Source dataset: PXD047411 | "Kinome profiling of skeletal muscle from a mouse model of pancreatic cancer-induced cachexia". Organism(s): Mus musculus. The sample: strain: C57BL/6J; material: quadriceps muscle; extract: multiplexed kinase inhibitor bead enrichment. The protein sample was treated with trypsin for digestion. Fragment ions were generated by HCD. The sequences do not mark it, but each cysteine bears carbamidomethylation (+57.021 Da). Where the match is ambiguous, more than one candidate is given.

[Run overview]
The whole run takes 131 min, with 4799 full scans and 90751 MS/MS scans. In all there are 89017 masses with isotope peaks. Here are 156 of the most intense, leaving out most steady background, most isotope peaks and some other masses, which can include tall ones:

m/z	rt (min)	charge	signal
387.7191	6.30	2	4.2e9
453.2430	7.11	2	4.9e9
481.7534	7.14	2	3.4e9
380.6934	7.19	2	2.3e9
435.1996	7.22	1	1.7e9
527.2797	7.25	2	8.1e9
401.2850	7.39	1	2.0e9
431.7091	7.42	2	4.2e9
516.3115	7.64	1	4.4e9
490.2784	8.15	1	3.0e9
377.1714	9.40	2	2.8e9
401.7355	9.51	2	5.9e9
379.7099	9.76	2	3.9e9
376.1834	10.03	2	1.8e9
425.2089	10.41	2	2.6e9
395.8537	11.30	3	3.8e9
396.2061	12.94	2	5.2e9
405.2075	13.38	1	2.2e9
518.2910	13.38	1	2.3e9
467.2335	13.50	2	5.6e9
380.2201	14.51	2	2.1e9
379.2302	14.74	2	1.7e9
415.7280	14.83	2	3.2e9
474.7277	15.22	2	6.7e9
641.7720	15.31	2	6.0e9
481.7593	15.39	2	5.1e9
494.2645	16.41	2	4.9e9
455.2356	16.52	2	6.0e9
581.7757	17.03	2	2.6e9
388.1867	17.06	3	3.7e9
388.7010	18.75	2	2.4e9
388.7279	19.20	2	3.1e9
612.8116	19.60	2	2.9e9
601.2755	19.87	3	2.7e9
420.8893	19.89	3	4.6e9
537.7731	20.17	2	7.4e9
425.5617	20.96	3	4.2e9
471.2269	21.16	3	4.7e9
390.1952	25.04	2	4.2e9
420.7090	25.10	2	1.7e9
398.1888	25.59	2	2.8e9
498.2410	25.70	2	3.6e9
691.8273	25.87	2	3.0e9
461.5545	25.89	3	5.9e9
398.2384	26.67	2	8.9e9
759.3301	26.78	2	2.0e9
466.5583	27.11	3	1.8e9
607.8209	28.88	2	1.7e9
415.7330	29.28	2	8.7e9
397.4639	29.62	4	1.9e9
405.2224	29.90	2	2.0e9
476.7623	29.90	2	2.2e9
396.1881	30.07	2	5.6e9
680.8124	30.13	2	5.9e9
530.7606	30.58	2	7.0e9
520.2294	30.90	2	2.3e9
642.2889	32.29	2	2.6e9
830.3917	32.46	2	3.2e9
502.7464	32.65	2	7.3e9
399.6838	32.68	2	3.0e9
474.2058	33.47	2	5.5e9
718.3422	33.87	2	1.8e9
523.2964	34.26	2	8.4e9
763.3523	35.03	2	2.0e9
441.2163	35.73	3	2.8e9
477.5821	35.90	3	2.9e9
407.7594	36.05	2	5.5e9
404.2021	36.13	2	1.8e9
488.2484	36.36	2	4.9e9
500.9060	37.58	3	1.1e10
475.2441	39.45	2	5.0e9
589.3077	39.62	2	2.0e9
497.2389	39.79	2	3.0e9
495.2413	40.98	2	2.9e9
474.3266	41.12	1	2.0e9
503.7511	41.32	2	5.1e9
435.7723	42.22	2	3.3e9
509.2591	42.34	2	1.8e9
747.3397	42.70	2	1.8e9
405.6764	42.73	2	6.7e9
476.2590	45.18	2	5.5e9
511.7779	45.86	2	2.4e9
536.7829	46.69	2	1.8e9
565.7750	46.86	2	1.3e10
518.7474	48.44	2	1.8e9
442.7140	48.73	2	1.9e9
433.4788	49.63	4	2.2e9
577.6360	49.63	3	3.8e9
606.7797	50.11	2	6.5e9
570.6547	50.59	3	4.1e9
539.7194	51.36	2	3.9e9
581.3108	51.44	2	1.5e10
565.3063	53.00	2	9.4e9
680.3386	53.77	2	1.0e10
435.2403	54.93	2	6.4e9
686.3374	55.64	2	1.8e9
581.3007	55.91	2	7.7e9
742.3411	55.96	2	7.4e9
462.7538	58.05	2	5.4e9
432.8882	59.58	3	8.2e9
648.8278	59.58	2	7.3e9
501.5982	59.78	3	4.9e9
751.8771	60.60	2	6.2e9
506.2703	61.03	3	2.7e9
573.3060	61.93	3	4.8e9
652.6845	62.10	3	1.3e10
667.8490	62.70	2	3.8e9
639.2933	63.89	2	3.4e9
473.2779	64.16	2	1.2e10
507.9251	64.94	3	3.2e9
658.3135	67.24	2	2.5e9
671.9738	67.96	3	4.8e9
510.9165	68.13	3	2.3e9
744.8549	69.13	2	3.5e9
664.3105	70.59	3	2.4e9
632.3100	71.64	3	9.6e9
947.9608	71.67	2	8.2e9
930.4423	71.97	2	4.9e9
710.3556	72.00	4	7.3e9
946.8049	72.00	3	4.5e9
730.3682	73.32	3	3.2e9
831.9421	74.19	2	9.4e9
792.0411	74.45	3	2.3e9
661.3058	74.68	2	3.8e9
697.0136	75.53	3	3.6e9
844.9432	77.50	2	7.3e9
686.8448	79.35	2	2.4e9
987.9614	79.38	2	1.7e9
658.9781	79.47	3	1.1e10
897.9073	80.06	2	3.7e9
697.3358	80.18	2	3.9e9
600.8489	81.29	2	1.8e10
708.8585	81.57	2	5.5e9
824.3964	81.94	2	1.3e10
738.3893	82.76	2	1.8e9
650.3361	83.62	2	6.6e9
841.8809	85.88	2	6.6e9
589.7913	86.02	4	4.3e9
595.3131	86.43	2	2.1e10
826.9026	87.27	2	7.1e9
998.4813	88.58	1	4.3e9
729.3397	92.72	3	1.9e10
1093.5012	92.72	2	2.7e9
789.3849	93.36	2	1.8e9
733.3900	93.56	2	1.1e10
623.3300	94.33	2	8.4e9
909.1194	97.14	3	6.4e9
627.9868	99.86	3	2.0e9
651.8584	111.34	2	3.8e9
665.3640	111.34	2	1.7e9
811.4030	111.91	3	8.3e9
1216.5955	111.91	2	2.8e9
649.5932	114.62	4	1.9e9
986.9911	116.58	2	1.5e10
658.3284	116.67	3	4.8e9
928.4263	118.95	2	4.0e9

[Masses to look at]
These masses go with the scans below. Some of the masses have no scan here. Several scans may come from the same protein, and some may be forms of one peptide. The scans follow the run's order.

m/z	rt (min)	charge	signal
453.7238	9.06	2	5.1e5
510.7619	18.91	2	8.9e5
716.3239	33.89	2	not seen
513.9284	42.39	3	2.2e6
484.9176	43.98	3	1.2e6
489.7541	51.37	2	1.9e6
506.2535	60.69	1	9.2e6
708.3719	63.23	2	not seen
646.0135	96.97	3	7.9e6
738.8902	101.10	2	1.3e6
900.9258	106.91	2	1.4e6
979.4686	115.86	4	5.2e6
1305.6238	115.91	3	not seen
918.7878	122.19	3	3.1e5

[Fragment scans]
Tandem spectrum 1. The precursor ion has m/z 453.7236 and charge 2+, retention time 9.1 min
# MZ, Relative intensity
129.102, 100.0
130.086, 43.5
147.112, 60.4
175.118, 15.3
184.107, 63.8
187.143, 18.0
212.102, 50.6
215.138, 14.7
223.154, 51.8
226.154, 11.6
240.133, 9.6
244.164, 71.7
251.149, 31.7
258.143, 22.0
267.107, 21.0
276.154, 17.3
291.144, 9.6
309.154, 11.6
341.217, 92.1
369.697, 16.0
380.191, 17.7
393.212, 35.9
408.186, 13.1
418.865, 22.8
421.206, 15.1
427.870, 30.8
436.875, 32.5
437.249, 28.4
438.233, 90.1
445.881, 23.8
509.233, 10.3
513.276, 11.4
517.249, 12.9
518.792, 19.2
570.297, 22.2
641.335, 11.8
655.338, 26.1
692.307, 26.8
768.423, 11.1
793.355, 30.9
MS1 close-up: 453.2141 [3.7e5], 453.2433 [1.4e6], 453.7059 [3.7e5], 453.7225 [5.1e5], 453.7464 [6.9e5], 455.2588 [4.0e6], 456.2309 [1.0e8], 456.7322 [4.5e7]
Proposed sequence: ITASEEEK
Estimated confidence: firm
Source protein: Xin actin-binding repeat-containing protein 2 (Xirp2, Q4U4S6)
Fragment annotation: y_1-H2O at 129.102, y_1 at 147.112, y_1-NH3 at 130.086, y_7 at 793.355, y_6 at 692.307, y_2-H2O at 258.143, a_2 at 187.143, y_2 at 276.154, b_2 at 215.138

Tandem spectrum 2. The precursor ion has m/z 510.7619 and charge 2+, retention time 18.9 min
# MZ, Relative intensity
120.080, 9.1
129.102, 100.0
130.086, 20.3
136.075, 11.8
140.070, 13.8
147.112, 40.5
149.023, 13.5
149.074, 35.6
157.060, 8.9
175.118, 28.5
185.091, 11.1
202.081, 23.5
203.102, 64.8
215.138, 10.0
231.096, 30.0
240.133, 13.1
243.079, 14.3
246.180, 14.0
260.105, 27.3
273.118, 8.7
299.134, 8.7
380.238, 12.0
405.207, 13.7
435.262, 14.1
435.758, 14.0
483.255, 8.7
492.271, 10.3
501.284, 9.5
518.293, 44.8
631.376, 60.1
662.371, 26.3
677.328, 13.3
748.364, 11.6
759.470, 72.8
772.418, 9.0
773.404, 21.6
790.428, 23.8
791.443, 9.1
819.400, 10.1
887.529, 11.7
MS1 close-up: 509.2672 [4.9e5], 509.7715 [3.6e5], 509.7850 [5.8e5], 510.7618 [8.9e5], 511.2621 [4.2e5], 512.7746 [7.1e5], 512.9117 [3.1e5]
Proposed sequence: TEQSTDIVK
Estimated confidence: firm
Source protein: Xin actin-binding repeat-containing protein 2 (Xirp2, Q4U4S6)
Fragment annotation: y_1-H2O at 129.102, a_2 at 203.102, y_1 at 147.112, b_2 at 231.096, y_6 at 662.371, y_7 at 790.428, y_7-NH3 at 773.404, y_1-NH3 at 130.086, y_2 at 246.180, y_7-H2O at 772.418

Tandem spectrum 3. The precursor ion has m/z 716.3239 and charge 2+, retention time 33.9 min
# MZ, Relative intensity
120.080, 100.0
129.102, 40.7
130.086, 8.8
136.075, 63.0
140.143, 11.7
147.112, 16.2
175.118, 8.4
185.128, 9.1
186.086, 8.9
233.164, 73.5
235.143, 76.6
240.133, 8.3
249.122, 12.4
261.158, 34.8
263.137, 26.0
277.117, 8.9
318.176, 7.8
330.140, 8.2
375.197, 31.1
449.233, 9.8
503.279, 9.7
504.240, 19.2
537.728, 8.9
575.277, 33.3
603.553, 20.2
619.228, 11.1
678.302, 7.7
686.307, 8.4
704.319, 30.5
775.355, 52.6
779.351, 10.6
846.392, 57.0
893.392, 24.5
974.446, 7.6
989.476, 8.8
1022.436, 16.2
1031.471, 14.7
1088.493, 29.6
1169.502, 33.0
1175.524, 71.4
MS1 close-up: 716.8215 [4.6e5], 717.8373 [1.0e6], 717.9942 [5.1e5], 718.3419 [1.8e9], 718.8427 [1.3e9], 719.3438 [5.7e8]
Proposed sequence: YVFENTNDSSQK
Estimated confidence: firm
Source protein: Xin actin-binding repeat-containing protein 2 (Xirp2, Q4U4S6)
Fragment annotation: imm. F at 120.080, a_2 at 235.143, imm. Y at 136.075, y_1-H2O at 129.102, y_10 at 1169.502, b_2 at 263.137, y_8 at 893.392, y_9 at 1022.436, y_1 at 147.112, y_7 at 779.351, y_4 at 449.233, y_1-NH3 at 130.086, internal-NTN at 330.140, y_6 at 678.302

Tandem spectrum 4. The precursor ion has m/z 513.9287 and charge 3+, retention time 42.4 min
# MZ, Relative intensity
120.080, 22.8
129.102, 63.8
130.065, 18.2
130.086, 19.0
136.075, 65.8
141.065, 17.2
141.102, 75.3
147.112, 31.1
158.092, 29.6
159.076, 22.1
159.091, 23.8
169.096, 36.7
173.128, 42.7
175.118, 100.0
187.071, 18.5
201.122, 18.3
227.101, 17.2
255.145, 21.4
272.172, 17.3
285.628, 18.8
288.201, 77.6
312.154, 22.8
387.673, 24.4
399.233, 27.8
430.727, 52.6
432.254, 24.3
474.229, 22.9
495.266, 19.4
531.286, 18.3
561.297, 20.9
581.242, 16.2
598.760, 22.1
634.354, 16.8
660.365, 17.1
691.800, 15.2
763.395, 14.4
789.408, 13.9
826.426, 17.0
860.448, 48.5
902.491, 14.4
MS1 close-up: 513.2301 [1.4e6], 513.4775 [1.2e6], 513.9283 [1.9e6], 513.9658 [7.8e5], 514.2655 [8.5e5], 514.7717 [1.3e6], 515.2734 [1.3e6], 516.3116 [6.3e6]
Proposed sequence: VDASHQIEVEGVTR
Estimated confidence: good
Source protein: Xin actin-binding repeat-containing protein 2 (Xirp2, Q4U4S6)
Fragment annotation: y_1 at 175.118, y_1-NH3 at 158.092, y_4 at 432.254, y_5 at 561.297, y_6 at 660.365, y_8 at 902.491, y_7 at 789.408

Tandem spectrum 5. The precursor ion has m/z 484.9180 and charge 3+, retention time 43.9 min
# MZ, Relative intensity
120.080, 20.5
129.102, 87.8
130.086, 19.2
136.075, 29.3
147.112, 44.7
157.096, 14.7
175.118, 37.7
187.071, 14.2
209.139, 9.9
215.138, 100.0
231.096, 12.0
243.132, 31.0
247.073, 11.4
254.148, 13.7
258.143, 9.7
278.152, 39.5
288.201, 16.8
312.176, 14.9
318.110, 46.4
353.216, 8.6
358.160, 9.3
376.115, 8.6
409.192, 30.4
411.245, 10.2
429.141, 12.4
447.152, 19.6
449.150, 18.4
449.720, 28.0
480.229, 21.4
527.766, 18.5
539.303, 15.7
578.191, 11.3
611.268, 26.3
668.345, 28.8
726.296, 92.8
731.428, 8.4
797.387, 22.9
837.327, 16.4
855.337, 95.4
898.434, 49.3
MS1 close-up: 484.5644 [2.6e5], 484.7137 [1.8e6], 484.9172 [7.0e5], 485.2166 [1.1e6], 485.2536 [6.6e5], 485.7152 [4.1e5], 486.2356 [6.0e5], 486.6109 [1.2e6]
Proposed sequence: EGIVGVTEEQVHR
Estimated confidence: firm
Source protein: SUN domain-containing protein 2 (Sun2, Q8BJS4)
Fragment annotation: y_7 at 898.434, y_1 at 175.118, y_5 at 668.345, y_7^2 at 449.720, y_6 at 797.387, y_9^2 at 527.766, y_4 at 539.303, y_2 at 312.176, b_2 at 187.071, y_3 at 411.245, internal-GVT at 258.143

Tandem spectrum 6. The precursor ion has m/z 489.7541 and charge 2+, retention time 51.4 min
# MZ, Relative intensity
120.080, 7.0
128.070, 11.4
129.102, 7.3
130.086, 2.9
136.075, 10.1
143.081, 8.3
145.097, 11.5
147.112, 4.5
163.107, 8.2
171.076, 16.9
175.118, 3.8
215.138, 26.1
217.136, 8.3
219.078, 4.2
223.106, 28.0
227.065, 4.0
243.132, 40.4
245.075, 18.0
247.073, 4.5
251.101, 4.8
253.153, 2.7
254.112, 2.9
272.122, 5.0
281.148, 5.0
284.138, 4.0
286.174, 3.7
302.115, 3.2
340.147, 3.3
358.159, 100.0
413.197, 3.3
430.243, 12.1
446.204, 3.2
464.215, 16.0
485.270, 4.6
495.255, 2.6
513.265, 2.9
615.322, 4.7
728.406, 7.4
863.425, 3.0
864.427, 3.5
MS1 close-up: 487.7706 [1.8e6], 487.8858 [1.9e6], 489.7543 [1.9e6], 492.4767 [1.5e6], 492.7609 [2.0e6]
Proposed sequence: SYLGQPWK
Estimated confidence: fair
Source protein: Serine/threonine-protein kinase SBK2 (Sbk2, P0C5K1), if the peptide is right
Fragment annotation: a_2 at 223.106, y_3 at 430.243, imm. Y at 136.075, y_6 at 728.406, y_1-H2O at 129.102, b_2 at 251.101, y_5 at 615.322, y_1 at 147.112, y_1-NH3 at 130.086

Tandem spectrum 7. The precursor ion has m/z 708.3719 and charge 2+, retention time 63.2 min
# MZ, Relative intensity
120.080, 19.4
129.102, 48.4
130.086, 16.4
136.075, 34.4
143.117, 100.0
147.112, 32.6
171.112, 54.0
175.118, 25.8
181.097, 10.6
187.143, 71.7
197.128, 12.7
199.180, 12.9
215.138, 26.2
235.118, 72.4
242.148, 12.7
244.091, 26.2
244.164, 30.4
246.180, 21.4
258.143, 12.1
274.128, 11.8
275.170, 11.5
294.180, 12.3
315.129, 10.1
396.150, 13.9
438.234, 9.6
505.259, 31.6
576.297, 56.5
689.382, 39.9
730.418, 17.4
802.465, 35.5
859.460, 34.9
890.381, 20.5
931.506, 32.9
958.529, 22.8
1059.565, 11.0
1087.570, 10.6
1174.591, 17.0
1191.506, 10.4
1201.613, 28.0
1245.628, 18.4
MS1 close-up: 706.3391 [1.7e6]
Proposed sequence: GIADQELIAGSDVK
Estimated confidence: firm
Source protein: Xin actin-binding repeat-containing protein 2 (Xirp2, Q4U4S6)
Fragment annotation: a_2 at 143.117, y_6 at 576.297, b_2 at 171.112, y_1-H2O at 129.102, y_7 at 689.382, y_8 at 802.465, y_9 at 931.506, y_1 at 147.112, y_5 at 505.259, internal-DQ at 244.091, y_2 at 246.180, y_12 at 1245.628, y_11 at 1174.591, y_1-NH3 at 130.086, b_3 at 242.148, y_10 at 1059.565, internal-ADQ at 315.129

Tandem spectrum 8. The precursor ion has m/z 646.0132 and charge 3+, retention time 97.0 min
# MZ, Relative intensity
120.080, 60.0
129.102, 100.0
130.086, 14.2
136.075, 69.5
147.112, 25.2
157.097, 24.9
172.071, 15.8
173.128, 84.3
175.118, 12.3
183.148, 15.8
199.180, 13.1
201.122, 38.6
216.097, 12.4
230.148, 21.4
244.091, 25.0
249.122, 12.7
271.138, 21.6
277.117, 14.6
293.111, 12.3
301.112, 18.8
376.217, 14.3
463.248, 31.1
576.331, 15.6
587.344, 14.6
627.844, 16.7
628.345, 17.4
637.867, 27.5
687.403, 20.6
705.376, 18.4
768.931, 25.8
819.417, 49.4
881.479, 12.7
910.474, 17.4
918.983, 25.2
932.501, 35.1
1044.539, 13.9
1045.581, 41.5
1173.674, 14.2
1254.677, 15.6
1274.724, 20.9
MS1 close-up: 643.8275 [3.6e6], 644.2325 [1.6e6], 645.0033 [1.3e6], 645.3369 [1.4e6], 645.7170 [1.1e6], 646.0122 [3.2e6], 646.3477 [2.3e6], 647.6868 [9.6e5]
Proposed sequence: SLFETTPLYAIQDHLGK picked at isotope +3
Estimated confidence: fair
Source protein: Xin actin-binding repeat-containing protein 2 (Xirp2, Q4U4S6), if the peptide is right
Fragment annotation: y_1-H2O at 129.102, a_2 at 173.128, imm. Y at 136.075, imm. F at 120.080, b_2 at 201.122, y_1 at 147.112, y_11^2 isotope at 628.345, y_11^2 at 627.844, y_11 at 1254.677, y_1-NH3 at 130.086, y_9 at 1044.539, y_8 at 881.479

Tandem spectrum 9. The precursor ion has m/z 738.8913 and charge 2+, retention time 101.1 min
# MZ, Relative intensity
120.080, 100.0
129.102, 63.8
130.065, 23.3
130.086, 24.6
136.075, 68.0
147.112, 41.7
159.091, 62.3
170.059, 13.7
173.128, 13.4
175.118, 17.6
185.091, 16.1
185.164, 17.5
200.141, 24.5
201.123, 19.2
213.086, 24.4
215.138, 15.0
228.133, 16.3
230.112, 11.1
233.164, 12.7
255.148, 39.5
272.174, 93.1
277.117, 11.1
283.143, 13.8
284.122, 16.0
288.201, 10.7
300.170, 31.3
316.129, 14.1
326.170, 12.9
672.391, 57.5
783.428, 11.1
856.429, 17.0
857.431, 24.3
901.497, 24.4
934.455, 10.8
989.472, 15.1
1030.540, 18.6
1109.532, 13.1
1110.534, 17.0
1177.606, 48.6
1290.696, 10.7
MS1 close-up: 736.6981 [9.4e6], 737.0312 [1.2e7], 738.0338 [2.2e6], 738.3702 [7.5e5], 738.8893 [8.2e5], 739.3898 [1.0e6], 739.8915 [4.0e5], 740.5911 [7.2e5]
Proposed sequence: WLFETQPLDSIK
Estimated confidence: firm
Source protein: Xin actin-binding repeat-containing protein 2 (Xirp2, Q4U4S6)
Fragment annotation: imm. F at 120.080, a_2 at 272.174, y_1-H2O at 129.102, imm. W at 159.091, y_6 at 672.391, y_10 at 1177.606, y_1 at 147.112, b_2 at 300.170, y_1-NH3 at 130.086, y_8 at 901.497, internal-SI at 201.123, y_9 at 1030.540, internal-SI-CO at 173.128, internal-PLD at 326.170, y_7-NH3 at 783.428, internal-TQ at 230.112, internal-FE at 277.117, y_11 at 1290.696

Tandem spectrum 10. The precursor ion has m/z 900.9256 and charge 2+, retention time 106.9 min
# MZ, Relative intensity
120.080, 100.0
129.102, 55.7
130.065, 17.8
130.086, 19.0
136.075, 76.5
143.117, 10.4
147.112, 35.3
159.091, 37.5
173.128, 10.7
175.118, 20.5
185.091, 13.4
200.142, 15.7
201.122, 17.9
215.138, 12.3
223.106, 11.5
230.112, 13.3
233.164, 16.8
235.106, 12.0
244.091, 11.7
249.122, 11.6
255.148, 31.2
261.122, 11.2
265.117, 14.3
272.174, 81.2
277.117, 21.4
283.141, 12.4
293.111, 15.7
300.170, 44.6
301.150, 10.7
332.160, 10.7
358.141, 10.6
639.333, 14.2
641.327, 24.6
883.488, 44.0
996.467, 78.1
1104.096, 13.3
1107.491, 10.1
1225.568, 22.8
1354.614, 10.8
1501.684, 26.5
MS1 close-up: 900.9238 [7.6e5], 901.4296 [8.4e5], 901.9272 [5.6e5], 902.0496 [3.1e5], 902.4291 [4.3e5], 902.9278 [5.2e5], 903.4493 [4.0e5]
Proposed sequence: WLFETQPMESLYEK
Estimated confidence: good
Source protein: Xin actin-binding repeat-containing protein 2 (Xirp2, Q4U4S6)
Fragment annotation: imm. F at 120.080, a_2 at 272.174, y_8 at 996.467, imm. Y at 136.075, y_1-H2O at 129.102, b_2 at 300.170, imm. W at 159.091, y_1 at 147.112, y_12 at 1501.684, y_10 at 1225.568, internal-FE at 277.117, y_1-NH3 at 130.086, internal-SL at 201.122, internal-YE at 293.111, internal-YE-CO at 265.117, y_5 at 639.333, internal-TQ at 230.112, internal-FE-CO at 249.122, y_11 at 1354.614, internal-SL-CO at 173.128, internal-PME at 358.141, y_9-NH3 at 1107.491

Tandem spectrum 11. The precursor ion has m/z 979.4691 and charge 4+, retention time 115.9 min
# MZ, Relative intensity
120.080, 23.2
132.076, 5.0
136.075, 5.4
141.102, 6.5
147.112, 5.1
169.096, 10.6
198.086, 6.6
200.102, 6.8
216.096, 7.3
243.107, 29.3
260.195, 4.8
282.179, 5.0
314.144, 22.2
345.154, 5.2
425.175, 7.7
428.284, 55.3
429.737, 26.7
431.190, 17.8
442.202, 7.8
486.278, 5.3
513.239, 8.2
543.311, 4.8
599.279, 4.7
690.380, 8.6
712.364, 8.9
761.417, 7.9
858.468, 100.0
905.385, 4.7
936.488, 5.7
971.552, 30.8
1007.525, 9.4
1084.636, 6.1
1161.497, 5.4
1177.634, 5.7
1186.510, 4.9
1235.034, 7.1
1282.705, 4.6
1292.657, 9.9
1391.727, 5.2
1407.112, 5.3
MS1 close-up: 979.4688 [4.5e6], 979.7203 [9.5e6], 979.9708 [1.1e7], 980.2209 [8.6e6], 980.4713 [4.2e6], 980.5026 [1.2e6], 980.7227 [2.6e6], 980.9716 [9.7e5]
Proposed sequence: GGQAQATQGYLEDEHAGAHAEEAFFNTILPAFDPALK
Estimated confidence: good
Source protein: C->U-editing enzyme APOBEC-2 (Apobec2, Q9WV35)
Fragment annotation: y_8 at 858.468, y_4 at 428.284, y_9 at 971.552, b_3 at 243.107, y_8^2 at 429.737, imm. F at 120.080, b_4 at 314.144, internal-PAFD at 431.190, internal-PA at 169.096, y_6 at 690.380, b_6 at 513.239, y_7 at 761.417, b_5 at 442.202, b_5-NH3 at 425.175, internal-NT at 216.096, b_24^2 at 1235.034, internal-QA at 200.102, internal-NT-H2O at 198.086, internal-PA-CO at 141.102, y_10 at 1084.636, b_23^2 at 1161.497, imm. Y at 136.075, y_9^2 at 486.278, b_27-H2O^2 at 1407.112, y_1 at 147.112, internal-LPA at 282.179, y_5 at 543.311, y_2 at 260.195, internal-PAFDPA at 599.279, y_12-NH3 at 1282.705
Further peaks fit a co-eluting peptide: YGISFVDGLATFQISNAR, charge 2, m/z 980.00; its peaks: y_8 at 936.488, y_9 at 1007.525, y_11 at 1177.634, y_12 at 1292.657, y_13 at 1391.727

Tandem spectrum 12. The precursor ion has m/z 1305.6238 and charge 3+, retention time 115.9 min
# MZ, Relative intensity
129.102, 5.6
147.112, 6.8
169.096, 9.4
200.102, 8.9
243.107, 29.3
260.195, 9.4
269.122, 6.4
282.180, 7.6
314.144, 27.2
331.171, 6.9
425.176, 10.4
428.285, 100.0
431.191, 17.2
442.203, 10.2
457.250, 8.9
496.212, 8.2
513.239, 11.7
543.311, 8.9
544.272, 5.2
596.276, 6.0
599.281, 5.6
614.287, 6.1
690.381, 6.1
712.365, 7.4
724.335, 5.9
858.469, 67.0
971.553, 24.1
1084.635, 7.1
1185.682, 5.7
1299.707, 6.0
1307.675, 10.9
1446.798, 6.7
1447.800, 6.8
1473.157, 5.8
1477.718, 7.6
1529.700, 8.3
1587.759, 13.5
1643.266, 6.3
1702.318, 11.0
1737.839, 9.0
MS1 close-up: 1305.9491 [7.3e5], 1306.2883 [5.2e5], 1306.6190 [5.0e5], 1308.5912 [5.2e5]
The same neutral mass as scan 11, at another charge and at about the same time. Shared peaks include that scan's y_1, y_2, y_4, y_5, y_6, y_8, y_9 and y_10.
Proposed sequence: GGQAQATQGYLEDEHAGAHAEEAFFNTILPAFDPALK
Estimated confidence: good
Source protein: C->U-editing enzyme APOBEC-2 (Apobec2, Q9WV35)
Fragment annotation: y_4 at 428.285, y_8 at 858.469, b_3 at 243.107, b_4 at 314.144, y_9 at 971.553, internal-PAFD at 431.191, b_6 at 513.239, b_5-NH3 at 425.176, b_5 at 442.203, y_2 at 260.195, internal-PA at 169.096, internal-QA at 200.102, y_5 at 543.311, b_6-NH3 at 496.212, internal-LPA at 282.180, y_10 at 1084.635, y_1 at 147.112, y_13 isotope at 1447.800, y_13 at 1446.798, b_7 at 614.287, y_6 at 690.381, b_7-H2O at 596.276, b_8-H2O at 724.335, y_11 at 1185.682, y_1-H2O at 129.102, internal-PAFDPA at 599.281

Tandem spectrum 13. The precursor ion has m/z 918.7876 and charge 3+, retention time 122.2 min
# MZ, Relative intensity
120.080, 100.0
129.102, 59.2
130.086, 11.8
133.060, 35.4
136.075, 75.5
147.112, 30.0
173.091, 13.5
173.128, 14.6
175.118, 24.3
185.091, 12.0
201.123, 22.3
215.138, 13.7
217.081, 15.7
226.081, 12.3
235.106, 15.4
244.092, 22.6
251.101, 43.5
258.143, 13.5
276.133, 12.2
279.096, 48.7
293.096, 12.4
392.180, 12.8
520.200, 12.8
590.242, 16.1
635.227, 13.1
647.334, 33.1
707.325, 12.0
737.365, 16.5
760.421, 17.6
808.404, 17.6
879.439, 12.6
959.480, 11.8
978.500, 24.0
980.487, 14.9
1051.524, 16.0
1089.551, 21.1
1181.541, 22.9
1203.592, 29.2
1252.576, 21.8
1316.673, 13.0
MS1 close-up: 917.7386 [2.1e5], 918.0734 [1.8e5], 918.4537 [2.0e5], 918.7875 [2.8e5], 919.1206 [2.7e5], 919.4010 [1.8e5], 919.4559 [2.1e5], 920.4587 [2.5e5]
Proposed sequence: DYISEVSEIVSSQINSGNALSADVQK picked at isotope +1
Estimated confidence: good
Source protein: Xin actin-binding repeat-containing protein 2 (Xirp2, Q4U4S6)
Fragment annotation: imm. Y at 136.075, y_1-H2O at 129.102, b_2 at 279.096, a_2 at 251.101, y_6 at 647.334, y_1 at 147.112, y_12 at 1203.592, internal-IS at 201.123, y_11 at 1089.551, y_7 at 760.421, b_5-H2O at 590.242, internal-SE at 217.081, internal-IS-CO at 173.128, y_2-NH3 at 258.143, y_13 at 1316.673, b_3 at 392.180, b_6 at 707.325, y_1-NH3 at 130.086

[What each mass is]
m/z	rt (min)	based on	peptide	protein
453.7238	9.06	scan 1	ITASEEEK	Xirp2
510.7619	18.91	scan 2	TEQSTDIVK	Xirp2
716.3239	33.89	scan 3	YVFENTNDSSQK	Xirp2
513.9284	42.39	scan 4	VDASHQIEVEGVTR	Xirp2
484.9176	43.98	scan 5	EGIVGVTEEQVHR	Sun2
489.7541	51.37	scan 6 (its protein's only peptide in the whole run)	SYLGQPWK (uncertain)	Sbk2, if the peptide is right (rests on one peptide)
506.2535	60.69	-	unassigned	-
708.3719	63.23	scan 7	GIADQELIAGSDVK	Xirp2
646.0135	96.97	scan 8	SLFETTPLYAIQDHLGK picked at isotope +3 (uncertain)	Xirp2, if the peptide is right
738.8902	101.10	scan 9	WLFETQPLDSIK	Xirp2
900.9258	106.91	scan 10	WLFETQPMESLYEK	Xirp2
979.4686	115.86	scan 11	GGQAQATQGYLEDEHAGAHAEEAFFNTILPAFDPALK	Apobec2
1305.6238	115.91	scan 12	GGQAQATQGYLEDEHAGAHAEEAFFNTILPAFDPALK	Apobec2
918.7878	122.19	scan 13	DYISEVSEIVSSQINSGNALSADVQK picked at isotope +1	Xirp2

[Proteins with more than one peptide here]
- Scans 1, 2, 3, 4, 7, 9, 10 and 13: 8 peptides of Xin actin-binding repeat-containing protein 2 (Xirp2, Q4U4S6). These scans cover residues 287-312, 315-326, 373-386, 671-678, 732-745, 829-840, 852-860 and 868-881 of its 3784 residues. Scan 8 may belong here too.